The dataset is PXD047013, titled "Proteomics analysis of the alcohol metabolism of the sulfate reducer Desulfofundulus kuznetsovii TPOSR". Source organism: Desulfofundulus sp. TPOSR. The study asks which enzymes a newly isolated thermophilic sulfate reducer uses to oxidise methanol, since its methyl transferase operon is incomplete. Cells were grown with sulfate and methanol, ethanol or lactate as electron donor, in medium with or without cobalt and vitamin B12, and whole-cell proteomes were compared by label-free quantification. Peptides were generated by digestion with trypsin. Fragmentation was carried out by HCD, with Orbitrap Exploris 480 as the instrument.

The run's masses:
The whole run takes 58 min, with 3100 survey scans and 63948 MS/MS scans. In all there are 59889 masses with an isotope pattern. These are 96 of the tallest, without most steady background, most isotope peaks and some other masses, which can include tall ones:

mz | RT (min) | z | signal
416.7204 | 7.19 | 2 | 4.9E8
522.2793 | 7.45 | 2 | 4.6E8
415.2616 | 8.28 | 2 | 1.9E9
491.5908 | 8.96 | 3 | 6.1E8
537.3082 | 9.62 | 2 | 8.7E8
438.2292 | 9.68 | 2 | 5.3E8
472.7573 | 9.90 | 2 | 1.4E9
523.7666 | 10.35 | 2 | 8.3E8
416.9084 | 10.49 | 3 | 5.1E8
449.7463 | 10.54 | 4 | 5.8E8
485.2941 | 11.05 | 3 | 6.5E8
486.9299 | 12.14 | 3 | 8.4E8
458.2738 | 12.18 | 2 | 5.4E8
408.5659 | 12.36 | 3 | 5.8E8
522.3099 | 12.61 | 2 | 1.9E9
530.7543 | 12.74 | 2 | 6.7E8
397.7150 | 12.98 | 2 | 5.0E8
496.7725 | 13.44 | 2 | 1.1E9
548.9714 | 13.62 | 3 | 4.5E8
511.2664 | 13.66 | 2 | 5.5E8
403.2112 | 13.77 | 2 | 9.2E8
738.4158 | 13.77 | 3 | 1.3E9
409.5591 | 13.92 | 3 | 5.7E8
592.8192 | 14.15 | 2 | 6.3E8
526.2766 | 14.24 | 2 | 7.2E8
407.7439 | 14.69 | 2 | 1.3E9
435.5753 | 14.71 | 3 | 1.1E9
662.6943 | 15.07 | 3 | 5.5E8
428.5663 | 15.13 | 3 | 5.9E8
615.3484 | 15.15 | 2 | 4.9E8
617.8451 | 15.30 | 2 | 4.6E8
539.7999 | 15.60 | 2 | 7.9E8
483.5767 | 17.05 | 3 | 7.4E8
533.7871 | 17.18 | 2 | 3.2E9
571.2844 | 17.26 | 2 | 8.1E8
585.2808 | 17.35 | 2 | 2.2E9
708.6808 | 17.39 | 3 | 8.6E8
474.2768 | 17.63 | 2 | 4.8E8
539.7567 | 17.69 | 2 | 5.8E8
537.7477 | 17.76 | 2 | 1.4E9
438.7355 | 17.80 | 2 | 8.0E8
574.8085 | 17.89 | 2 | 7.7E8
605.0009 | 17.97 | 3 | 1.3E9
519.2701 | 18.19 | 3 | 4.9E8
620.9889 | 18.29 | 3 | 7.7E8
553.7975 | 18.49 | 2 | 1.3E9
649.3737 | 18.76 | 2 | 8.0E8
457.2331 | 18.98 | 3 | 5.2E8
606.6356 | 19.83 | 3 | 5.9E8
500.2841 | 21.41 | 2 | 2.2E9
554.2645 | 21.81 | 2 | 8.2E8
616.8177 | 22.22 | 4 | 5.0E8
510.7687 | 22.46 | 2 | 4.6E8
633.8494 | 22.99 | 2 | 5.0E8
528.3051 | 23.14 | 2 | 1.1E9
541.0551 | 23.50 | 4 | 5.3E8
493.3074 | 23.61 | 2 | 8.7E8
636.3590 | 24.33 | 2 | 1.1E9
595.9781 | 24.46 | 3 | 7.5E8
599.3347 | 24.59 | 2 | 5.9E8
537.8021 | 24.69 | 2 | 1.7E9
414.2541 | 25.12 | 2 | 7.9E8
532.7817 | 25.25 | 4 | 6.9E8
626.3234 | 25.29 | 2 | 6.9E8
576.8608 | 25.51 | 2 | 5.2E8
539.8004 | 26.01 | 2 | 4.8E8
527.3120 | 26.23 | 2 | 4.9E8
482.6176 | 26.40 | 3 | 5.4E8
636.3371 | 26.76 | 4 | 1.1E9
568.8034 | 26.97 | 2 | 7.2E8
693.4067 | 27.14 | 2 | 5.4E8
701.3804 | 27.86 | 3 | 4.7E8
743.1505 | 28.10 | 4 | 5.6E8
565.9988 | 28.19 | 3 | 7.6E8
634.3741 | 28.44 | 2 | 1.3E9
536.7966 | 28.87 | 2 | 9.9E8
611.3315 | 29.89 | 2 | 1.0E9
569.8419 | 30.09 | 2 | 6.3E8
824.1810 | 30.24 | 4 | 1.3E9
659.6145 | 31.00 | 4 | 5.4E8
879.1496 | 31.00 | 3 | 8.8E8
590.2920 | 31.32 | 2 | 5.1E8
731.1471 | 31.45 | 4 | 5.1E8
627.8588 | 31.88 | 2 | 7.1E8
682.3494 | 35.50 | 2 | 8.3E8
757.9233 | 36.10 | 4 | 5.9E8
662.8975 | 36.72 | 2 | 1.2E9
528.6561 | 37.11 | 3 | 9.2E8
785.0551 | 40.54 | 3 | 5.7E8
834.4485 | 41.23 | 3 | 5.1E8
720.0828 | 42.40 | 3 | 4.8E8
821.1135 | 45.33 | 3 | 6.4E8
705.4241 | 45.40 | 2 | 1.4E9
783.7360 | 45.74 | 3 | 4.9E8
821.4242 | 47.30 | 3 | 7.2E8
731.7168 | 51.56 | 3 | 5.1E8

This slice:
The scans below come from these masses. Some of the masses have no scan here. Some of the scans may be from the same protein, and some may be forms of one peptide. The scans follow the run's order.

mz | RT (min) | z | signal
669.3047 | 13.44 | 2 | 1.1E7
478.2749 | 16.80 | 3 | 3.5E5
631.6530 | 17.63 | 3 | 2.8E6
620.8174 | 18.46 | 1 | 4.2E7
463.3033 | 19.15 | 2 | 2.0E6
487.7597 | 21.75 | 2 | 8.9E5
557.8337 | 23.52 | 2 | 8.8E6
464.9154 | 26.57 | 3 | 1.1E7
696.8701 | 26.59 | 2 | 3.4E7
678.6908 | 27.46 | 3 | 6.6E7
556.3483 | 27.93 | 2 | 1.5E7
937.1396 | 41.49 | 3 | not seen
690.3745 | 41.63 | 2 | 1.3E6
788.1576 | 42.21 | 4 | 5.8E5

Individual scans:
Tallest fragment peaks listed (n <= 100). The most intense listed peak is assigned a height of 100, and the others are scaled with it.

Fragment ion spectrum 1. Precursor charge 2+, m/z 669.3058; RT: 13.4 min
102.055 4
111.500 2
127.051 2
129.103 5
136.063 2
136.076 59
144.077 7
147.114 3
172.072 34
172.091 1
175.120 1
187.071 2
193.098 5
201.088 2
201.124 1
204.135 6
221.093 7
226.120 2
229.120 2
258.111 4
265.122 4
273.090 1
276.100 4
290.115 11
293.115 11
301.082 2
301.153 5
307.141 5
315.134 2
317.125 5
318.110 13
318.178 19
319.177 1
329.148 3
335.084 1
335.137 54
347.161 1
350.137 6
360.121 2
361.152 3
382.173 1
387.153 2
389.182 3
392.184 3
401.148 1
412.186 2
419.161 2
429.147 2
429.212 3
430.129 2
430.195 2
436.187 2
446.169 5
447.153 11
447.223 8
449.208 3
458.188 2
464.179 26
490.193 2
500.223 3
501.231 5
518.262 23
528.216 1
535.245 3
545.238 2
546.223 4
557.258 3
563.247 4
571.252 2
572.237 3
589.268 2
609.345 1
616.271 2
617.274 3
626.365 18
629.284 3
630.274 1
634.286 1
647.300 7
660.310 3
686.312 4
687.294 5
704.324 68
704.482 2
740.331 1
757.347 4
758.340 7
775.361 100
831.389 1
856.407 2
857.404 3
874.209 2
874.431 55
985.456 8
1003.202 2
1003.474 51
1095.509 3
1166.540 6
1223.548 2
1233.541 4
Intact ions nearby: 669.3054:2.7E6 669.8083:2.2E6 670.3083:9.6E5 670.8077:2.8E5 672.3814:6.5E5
Peak labels: y1 +K (147.114); y2 +G (204.135); y3 +N (318.178); y4 +E (447.223); y5 +A (518.262); y6 +E (647.300); y7 +G (704.324); y8 +A (775.361); y9 +V (874.431); y10 +E (1003.474); y11 +Y (1166.540); y12 +G (1223.548); b2 +NG (172.072); b3 +Y (335.137); b4 +E (464.179); b5 +V (563.247); b6 +A (634.286); y1-H2O (129.103); y3-NH3 (301.153); y4-H2O (429.212); y4-NH3 (430.195); y5-NH3 (501.231); y6-NH3 (630.274); y7-H2O (686.312); y7-NH3 (687.294); y8-H2O (757.347); y8-NH3 (758.340); y9-NH3 (857.404); y10-H2O (985.456); b3-H2O (317.125); b3-NH3 (318.110); b4-H2O (446.169); b4-NH3 (447.153); b5-H2O (545.238); b5-NH3 (546.223); b6-H2O (616.271); a2 (144.077); a3 (307.141); a4 (436.187); internal GE (187.071); internal GY-CO (193.098); internal EA (201.088); internal EV-CO (201.124); internal GY (221.093); internal EV (229.120); internal AGE (258.111); internal YE (293.115); internal AEN (315.134); internal AGEA (329.148); internal GYE (350.137); internal GEAE (387.153); internal YEV (392.184); internal GYEV (449.208); imm E (102.055); imm Y (136.076)
Proposed sequence: NGYEVAGEAENGK (firm)
Protein: Stage 0 sporulation protein A homolog (SAMN02745219_01559, A0A1M6FV12, Desulfofundulus thermosubterraneus)

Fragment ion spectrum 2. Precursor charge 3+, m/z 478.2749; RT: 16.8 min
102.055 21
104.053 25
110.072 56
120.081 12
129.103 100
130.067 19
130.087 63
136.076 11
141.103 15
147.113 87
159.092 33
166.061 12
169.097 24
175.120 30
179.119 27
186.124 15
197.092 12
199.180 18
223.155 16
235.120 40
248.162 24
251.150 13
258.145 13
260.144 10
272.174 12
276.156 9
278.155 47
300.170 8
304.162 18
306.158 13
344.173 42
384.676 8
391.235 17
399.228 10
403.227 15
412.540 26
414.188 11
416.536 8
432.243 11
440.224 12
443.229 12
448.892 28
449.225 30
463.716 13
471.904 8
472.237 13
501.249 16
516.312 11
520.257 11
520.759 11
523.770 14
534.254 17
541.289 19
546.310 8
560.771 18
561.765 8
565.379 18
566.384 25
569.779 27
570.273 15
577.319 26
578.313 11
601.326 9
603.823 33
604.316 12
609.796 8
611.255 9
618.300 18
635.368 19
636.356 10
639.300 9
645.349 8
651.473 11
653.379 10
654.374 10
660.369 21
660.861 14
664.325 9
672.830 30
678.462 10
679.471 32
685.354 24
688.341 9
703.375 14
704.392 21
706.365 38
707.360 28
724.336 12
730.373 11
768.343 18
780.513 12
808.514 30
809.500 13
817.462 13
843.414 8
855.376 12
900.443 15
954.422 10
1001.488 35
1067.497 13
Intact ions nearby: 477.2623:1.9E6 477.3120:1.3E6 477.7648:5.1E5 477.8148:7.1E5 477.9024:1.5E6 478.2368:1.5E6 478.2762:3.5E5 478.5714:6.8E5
Peak labels: y1 +R (175.120); y2 +P (272.174); y9 2+ (546.310); y10 2+ +D (603.823); y11 2+ +I (660.369); b5 (635.368); b7 2+ +ID (432.243); a2 (199.180); imm H (110.072)
Proposed sequence: LIDRHIDALNPR (good)
Protein: 4-hydroxybenzoate polyprenyltransferase (GFC01_07160, A0A6N7IR99, Desulfofundulus thermobenzoicus)

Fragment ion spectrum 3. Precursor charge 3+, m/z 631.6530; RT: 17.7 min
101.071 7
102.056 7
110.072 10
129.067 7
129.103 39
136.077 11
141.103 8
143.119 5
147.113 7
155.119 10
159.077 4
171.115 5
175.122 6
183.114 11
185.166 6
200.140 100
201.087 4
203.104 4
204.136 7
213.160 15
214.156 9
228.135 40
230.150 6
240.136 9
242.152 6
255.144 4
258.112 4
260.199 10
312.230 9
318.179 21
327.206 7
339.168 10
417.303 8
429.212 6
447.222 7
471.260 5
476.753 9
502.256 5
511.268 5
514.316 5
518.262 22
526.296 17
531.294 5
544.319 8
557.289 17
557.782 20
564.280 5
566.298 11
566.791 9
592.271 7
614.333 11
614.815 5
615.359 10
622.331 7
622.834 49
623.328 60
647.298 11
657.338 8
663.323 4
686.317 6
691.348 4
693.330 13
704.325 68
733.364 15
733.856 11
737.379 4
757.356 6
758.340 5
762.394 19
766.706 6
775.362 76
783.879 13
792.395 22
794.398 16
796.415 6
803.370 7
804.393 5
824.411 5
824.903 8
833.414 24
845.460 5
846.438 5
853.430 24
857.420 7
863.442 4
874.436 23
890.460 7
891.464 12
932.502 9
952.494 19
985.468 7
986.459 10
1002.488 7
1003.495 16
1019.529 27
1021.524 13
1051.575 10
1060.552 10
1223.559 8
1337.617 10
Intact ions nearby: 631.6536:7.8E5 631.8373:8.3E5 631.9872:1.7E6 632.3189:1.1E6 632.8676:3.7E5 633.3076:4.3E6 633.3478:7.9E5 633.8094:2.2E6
Against scan 1, the neutral mass is about 555.34 Da heavier. Shared peaks include that scan's y3, y4, y5, y6, y7, y8, y9 and y12. Shifted by that mass: that scan's b4 to 1019.529 (b9 here).
Peak labels: y1 +K (147.113); y2 +G (204.136); y3 +N (318.179); y4 +E (447.222); y5 +A (518.262); y6 +E (647.298); y7 +G (704.325); y8 +A (775.362); y9 +V (874.436); y12 +GYE (1223.559); y13 +N (1337.617); y14 2+ +K (733.364); y15 2+ +T (783.879); y16 2+ +V (833.414); b2 +NI (228.135); b3 +V (327.206); b9 (1019.529); y1-H2O (129.103); y4-H2O (429.212); y7-H2O (686.317); y8-H2O (757.356); y8-NH3 (758.340); y10-H2O (985.468); y10-NH3 (986.459); y16-H2O 2+ (824.411); y16-NH3 2+ (824.903); b9-NH3 (1002.488); b12-H2O 2+ (614.815); a2 (200.140); internal AG-CO (101.071); internal AG (129.067); internal VA-CO (143.119); internal VA (171.115); internal IV-CO (185.166); internal EA (201.087); internal IV (213.160); internal TK (230.150); internal AGE (258.112); imm E (102.056); imm Y (136.077)
Proposed sequence: NIVTKNGYEVAGEAENGK (firm)
Protein: Stage 0 sporulation protein A homolog (SAMN02745219_01559, A0A1M6FV12, Desulfofundulus thermosubterraneus)

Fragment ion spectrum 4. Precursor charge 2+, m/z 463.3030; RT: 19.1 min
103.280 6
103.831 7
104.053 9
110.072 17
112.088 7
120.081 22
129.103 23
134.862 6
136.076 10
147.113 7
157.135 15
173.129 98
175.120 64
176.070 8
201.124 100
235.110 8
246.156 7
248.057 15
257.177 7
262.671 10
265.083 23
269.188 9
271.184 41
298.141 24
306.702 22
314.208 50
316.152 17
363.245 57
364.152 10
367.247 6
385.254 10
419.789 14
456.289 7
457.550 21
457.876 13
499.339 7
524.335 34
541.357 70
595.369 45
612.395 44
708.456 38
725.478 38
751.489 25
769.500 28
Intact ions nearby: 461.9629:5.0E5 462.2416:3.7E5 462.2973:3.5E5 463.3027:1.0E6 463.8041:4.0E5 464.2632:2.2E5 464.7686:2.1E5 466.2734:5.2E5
Peak labels: -
Proposed sequence: no peptide assigned

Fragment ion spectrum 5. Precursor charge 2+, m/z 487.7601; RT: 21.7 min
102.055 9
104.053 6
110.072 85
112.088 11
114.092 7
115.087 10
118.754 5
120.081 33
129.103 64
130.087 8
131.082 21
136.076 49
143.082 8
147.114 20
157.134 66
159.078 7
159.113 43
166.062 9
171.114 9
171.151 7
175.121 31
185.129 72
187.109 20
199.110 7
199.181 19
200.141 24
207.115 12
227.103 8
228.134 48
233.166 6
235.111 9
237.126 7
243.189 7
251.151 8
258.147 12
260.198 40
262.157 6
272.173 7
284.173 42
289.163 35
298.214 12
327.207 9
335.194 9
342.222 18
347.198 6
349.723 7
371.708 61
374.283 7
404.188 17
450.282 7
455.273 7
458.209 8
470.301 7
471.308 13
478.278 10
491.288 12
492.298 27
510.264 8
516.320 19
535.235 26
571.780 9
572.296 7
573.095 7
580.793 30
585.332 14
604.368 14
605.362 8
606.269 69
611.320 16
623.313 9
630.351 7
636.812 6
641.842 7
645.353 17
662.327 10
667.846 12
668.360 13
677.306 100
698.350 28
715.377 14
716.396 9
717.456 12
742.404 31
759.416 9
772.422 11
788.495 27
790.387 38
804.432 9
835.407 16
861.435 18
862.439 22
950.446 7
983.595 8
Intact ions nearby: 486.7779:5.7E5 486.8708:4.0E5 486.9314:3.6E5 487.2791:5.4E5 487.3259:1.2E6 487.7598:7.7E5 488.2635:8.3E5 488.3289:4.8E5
Peak labels: y1 +R (175.121); y3 +GG (289.163); y4 +D (404.188); y5 +M (535.235); y6 +A (606.269); y7 +A (677.306); y8 +I (790.387); y9 +A (861.435); b2 +LA (185.129); b3 +I (298.214); a2 (157.134); imm M (104.053); imm R-NH3 (112.088)
Proposed sequence: LAIAAMDGGR (firm)
Protein: acetyl-CoA C-acetyltransferase (SAMN02745219_03432, A0A1M6MGJ4, Desulfofundulus thermosubterraneus)
Likely co-fragmented peptide: SVALIGVSTK/2 at m/z 487.80, with y1 (147.114); b2 (187.109); b3 (258.147); y3 (335.194); y5 (491.288); y6 (604.368); y7 (717.456); y8 (788.495)

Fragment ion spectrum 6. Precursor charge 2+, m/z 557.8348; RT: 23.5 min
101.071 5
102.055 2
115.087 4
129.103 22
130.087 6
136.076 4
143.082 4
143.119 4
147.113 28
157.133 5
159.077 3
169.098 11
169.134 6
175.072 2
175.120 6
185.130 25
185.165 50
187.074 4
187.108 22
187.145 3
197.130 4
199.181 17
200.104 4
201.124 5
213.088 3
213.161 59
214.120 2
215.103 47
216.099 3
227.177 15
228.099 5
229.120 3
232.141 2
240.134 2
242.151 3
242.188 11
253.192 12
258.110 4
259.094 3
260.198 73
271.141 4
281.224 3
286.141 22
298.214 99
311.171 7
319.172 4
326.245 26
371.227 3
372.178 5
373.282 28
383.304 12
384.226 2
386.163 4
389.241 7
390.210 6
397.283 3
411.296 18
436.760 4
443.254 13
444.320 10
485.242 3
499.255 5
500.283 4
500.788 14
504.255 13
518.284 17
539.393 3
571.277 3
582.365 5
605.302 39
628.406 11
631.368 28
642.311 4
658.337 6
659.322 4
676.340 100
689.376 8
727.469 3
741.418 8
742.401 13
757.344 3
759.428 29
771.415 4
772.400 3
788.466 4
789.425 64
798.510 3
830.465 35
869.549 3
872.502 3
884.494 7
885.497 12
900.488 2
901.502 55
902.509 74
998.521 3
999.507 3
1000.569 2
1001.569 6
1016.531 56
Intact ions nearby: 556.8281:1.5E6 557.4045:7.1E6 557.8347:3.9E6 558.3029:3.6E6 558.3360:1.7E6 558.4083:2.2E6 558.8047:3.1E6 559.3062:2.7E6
Peak labels: y1 +R (175.120); y2 +G (232.141); y3 +S (319.172); y4 +A (390.210); y5 +N (504.255); y6 +T (605.302); y7 +A (676.340); y8 +L (789.425); y9 +L (902.509); y10 +V (1001.569); b2 +LV (213.161); b3 +L (326.245); y8-H2O (771.415); y8-NH3 (772.400); y9-H2O (884.494); a2 (185.165); internal ASG (216.099); internal LLA (298.214); internal VLLA (397.283)
Proposed sequence: LVLLATNASGR (firm)
Protein: Ribosomal protein L7Ae (SAMN02745219_00306, A0A1M6B4R3, Desulfofundulus thermosubterraneus)

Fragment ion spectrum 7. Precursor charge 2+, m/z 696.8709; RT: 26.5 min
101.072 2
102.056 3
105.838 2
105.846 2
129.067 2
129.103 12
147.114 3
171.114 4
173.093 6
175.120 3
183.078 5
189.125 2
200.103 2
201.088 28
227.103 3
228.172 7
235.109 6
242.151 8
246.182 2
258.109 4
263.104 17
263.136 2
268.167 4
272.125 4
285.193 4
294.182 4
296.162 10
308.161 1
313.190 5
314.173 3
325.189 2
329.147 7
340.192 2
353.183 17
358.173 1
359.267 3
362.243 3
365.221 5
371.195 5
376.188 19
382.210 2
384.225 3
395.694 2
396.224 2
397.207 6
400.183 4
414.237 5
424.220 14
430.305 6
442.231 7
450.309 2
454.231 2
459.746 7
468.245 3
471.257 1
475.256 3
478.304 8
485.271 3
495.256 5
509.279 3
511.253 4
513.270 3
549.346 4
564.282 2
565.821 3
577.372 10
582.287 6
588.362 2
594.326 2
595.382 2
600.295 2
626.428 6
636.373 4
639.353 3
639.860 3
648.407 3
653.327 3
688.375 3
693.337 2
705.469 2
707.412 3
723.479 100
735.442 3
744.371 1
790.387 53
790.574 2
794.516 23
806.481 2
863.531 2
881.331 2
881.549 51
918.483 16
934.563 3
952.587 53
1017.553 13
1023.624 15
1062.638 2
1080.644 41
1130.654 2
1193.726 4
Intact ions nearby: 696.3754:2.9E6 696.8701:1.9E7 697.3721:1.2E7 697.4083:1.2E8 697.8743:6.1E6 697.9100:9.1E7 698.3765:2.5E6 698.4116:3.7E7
Peak labels: y1 +R (175.120); y5 (693.337); y6 +P (790.387); y6 2+ (395.694); y7 +K (918.483); y7 2+ (459.746); y8 +V (1017.553); y8 2+ (509.279); y9 2+ +I (565.821); y10 2+ +F (639.353); b2 +DF (263.104); b3 +I (376.188); b4 +V (475.256); b3-H2O (358.173); a2 (235.109); imm Q (101.072); y10 2+ M+1 (639.860)
Proposed sequence: DFIVKPFQQDR (firm)
Protein: Stage 0 sporulation protein A homolog (SAMN02745219_01559, A0A1M6FV12, Desulfofundulus thermosubterraneus)
Likely co-fragmented peptide: EALGAASAPPVALVK/2 at m/z 697.40, with y1 (147.114); b2 (201.088); y2 (246.182); b3 (314.173); y3 (359.267); b4 (371.195); y4 (430.305); b5 (442.231); b6 (513.270); y6 (626.428); y7 (723.479); y8 (794.516); y9 (881.549); y10 (952.587); y11 (1023.624); y12 (1080.644); y13 (1193.726)

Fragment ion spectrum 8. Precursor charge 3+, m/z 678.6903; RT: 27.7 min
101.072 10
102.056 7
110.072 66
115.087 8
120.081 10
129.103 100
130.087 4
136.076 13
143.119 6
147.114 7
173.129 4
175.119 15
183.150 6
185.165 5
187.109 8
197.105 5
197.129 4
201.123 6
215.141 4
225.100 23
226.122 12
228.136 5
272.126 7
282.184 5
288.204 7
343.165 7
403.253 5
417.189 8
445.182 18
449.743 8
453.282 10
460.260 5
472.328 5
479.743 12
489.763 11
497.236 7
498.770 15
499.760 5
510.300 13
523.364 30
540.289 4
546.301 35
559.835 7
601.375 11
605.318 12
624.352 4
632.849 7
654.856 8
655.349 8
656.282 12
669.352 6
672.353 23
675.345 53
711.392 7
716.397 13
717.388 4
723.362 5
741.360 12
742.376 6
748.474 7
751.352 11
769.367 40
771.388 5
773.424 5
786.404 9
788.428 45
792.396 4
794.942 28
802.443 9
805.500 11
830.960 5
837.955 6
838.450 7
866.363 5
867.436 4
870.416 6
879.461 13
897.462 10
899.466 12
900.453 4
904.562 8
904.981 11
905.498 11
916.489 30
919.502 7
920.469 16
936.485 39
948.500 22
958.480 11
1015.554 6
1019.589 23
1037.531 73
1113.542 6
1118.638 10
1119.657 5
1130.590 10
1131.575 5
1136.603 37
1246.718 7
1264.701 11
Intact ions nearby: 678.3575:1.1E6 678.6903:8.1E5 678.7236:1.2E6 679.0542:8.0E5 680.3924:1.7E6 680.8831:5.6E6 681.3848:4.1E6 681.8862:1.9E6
Peak labels: -
Proposed sequence: unassigned
Seems to contain ions of: KPIALPQGVDVQIEGNTVR/3 at m/z 678.73, with y1 (175.119); b5 (523.364); y5 (546.301); y6 (675.345); b7 (748.474); y7 (788.428); b9 (904.562); y8 (916.489); y9 (1015.554); b10 (1019.589); b12 (1246.718)

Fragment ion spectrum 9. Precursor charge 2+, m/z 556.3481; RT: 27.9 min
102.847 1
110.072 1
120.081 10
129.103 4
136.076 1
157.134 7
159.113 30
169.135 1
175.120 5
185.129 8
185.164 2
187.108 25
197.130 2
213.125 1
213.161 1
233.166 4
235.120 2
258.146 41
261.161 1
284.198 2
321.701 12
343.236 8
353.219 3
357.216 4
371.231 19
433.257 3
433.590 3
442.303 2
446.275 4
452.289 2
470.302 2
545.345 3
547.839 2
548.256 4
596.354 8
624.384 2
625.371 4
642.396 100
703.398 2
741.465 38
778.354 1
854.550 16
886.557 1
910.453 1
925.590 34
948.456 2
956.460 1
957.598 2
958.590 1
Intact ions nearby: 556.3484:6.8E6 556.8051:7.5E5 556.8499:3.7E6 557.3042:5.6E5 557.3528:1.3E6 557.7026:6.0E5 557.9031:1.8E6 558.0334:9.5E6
Peak labels: y1 +R (175.120); y4 +GLT (446.275); y5 +V (545.345); y6 +P (642.396); y6 2+ (321.701); y7 +V (741.465); y8 +I (854.550); y9 +A (925.590); b2 +SV (187.108); b3 +A (258.146); b4 +I (371.231); b5 +V (470.302); y6-H2O (624.384); y6-NH3 (625.371); b4-H2O (353.219); b5-H2O (452.289); a2 (159.113); a4 (343.236); a5 (442.303); precursor-NH3 2+ (547.839); internal AI-CO (157.134); internal VP-CO (169.135); internal AI (185.129); internal IV-CO (185.164); internal VP (197.130); internal IV (213.161); internal VAI (284.198)
Proposed sequence: SVAIVPVGLTR (firm)
Protein: Putative radical SAM enzyme, TIGR03279 family (SAMN02745219_02026, A0A1M6HI74, Desulfofundulus thermosubterraneus)

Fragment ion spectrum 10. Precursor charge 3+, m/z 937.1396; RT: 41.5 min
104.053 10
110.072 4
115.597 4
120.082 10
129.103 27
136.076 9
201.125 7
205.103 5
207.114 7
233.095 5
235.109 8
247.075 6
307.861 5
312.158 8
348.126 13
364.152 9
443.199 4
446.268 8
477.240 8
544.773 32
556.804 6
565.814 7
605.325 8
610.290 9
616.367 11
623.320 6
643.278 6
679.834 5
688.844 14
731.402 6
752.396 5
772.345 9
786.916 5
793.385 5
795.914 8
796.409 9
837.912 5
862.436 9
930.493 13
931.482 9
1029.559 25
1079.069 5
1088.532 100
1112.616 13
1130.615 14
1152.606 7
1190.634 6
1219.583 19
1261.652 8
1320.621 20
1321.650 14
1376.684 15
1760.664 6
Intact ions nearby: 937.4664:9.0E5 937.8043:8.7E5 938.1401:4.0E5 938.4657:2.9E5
Peak labels: y4 (446.268); y6 +GI (616.367); y7 +D (731.402); y8 +M (862.436); y10 +PE (1088.532); y10 2+ (544.773); y11 +M (1219.583); y11 2+ (610.290); y12 +T (1320.621); b2 +YA (235.109); b3 +E (364.152); b4 +L (477.240); b5 +K (605.325); b8 +PDI (930.493); b9 +V (1029.559); b10 +T (1130.615); b10 2+ (565.814); b11 +M (1261.652); b12 +D (1376.684); b12 2+ (688.844); b14 2+ +IT (795.914); y1-H2O (129.103); b10-H2O (1112.616); b10-H2O 2+ (556.804); b12-H2O 2+ (679.834); b14-H2O 2+ (786.916); a2 (207.114); internal VT (201.125); internal TM-CO (205.103); internal TM (233.095); internal MD (247.075); internal TMD (348.126); internal PEMDGI (643.278); imm M (104.053); imm Y (136.076); b14 2+ M+1 (796.409)
Proposed sequence: YAELKPDIVTMDITMPEMDGIEAVK (good)
Protein: Stage 0 sporulation protein A homolog (SAMN02745219_01559, A0A1M6FV12, Desulfofundulus thermosubterraneus)

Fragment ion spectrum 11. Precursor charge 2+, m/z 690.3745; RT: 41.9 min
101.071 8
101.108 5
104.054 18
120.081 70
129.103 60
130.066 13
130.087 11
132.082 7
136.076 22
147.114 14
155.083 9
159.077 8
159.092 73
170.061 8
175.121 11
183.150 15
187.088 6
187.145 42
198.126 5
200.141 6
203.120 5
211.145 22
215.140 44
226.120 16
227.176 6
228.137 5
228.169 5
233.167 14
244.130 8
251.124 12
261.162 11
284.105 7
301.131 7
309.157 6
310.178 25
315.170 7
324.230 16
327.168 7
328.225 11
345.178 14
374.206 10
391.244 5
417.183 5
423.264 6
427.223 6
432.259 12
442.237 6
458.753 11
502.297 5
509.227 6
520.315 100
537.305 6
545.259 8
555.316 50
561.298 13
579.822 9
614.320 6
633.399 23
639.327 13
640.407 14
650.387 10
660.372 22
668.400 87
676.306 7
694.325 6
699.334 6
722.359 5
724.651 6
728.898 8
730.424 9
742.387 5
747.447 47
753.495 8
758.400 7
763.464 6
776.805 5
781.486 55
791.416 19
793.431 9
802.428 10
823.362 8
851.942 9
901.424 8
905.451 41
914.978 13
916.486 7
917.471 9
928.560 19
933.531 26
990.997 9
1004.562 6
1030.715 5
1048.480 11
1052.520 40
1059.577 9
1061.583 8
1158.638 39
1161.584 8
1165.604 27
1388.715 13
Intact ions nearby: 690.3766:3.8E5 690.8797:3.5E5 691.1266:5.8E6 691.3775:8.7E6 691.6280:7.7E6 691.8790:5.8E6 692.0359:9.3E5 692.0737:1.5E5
Peak labels: -
Proposed sequence: unassigned
Seems to contain ions of: KSEPIIIFMADKTEPGAWNLPLYK/4 at m/z 691.13, with y1 (147.114); y2 (310.178); b3 (345.178); y3 (423.264); y4 (520.315); b5 (555.316); y5 (633.399); b6 (668.400); b7 (781.486); y8 (1004.562); y9 (1061.583); y10 (1158.638); y12 (1388.715)

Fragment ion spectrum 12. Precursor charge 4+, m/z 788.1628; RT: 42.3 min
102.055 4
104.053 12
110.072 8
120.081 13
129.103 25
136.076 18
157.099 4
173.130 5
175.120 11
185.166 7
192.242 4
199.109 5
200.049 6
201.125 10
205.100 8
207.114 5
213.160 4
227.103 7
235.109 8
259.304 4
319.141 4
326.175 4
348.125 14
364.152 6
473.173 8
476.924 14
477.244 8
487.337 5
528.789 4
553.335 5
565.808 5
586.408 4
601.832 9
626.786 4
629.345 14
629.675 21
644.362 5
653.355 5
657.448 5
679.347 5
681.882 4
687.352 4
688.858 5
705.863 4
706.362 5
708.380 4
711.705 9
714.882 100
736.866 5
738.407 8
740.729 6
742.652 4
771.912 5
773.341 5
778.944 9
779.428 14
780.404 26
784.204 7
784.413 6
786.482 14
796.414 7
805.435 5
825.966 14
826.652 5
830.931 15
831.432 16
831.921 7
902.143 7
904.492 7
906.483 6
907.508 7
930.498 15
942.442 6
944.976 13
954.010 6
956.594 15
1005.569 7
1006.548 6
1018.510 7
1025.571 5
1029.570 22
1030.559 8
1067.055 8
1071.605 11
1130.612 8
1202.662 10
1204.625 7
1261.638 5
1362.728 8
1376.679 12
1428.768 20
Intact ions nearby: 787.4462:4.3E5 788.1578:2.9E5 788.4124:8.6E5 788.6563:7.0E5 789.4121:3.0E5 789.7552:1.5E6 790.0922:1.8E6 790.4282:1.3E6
Against scan 10, the neutral mass is about 340.23 Da heavier. The peaks in common include that scan's b3, b4, b8, b9, b10, b10 2+, b11 and b12. Moved by the same mass: scan 10's y4 to 786.482 (y7 here), y6 to 956.594 (y9 here), y7 to 1071.605 (y10 here), y8 to 1202.662 (y11 here), y10 to 1428.768 (y13 here).
Peak labels: y1 +R (175.120); y4 +KAI (487.337); y5 +V (586.408); y6 +A (657.448); y7 +E (786.482); y9 +GI (956.594); y10 +D (1071.605); y11 +M (1202.662); y11 2+ (601.832); y13 +PE (1428.768); y13 2+ (714.882); y13 3+ (476.924); y14 2+ +M (780.404); y15 2+ +T (830.931); y17 2+ +DI (944.976); b2 +YA (235.109); b3 +E (364.152); b4 +L (477.244); b8 (930.498); b9 +V (1029.570); b10 +T (1130.612); b10 2+ (565.808); b11 +M (1261.638); b12 +D (1376.679); y13-H2O 2+ (705.863); y13-NH3 2+ (706.362); b13-NH3 2+ (736.866); a2 (207.114); internal VT-CO (173.130); internal IV-CO (185.166); internal PE-CO (199.109); internal VT (201.125); internal IV (213.160); internal PE (227.103); internal PDI (326.175); internal TMD (348.125); internal PEMD (473.173); imm E (102.055); imm M (104.053); imm Y (136.076); y15 2+ M+1 (831.432)
Proposed sequence: YAELKPDIVTMDITMPEMDGIEAVKAIR (good)
Protein: Stage 0 sporulation protein A homolog (SAMN02745219_01559, A0A1M6FV12, Desulfofundulus thermosubterraneus)

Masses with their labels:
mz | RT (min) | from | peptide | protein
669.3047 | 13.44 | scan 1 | NGYEVAGEAENGK | Stage 0 sporulation protein A homolog (A0A1M6FV12)
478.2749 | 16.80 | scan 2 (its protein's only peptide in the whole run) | LIDRHIDALNPR | 4-hydroxybenzoate polyprenyltransferase (A0A6N7IR99) (rests on one peptide)
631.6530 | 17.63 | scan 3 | NIVTKNGYEVAGEAENGK | Stage 0 sporulation protein A homolog (A0A1M6FV12)
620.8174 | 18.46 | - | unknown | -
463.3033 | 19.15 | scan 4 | unknown | -
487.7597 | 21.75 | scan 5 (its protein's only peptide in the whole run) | LAIAAMDGGR | acetyl-CoA C-acetyltransferase (A0A1M6MGJ4) (rests on one peptide)
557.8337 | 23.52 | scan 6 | LVLLATNASGR | Ribosomal protein L7Ae (A0A1M6B4R3)
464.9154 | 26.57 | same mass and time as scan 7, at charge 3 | DFIVKPFQQDR | Stage 0 sporulation protein A homolog (A0A1M6FV12)
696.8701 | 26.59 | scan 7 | DFIVKPFQQDR | Stage 0 sporulation protein A homolog (A0A1M6FV12)
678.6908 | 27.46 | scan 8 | unknown | -
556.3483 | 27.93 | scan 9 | SVAIVPVGLTR | Putative radical SAM enzyme, TIGR03279 family (A0A1M6HI74)
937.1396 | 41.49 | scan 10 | YAELKPDIVTMDITMPEMDGIEAVK | Stage 0 sporulation protein A homolog (A0A1M6FV12)
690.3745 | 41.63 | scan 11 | unknown | -
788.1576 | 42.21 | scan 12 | YAELKPDIVTMDITMPEMDGIEAVKAIR | Stage 0 sporulation protein A homolog (A0A1M6FV12)

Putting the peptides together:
- Scans 1, 3, 7, 10 and 12: 5 peptides of Stage 0 sporulation protein A homolog (SAMN02745219_01559, A0A1M6FV12, Desulfofundulus thermosubterraneus). These scans cover residues 20-37, 43-70 and 100-110 of its 124 residues.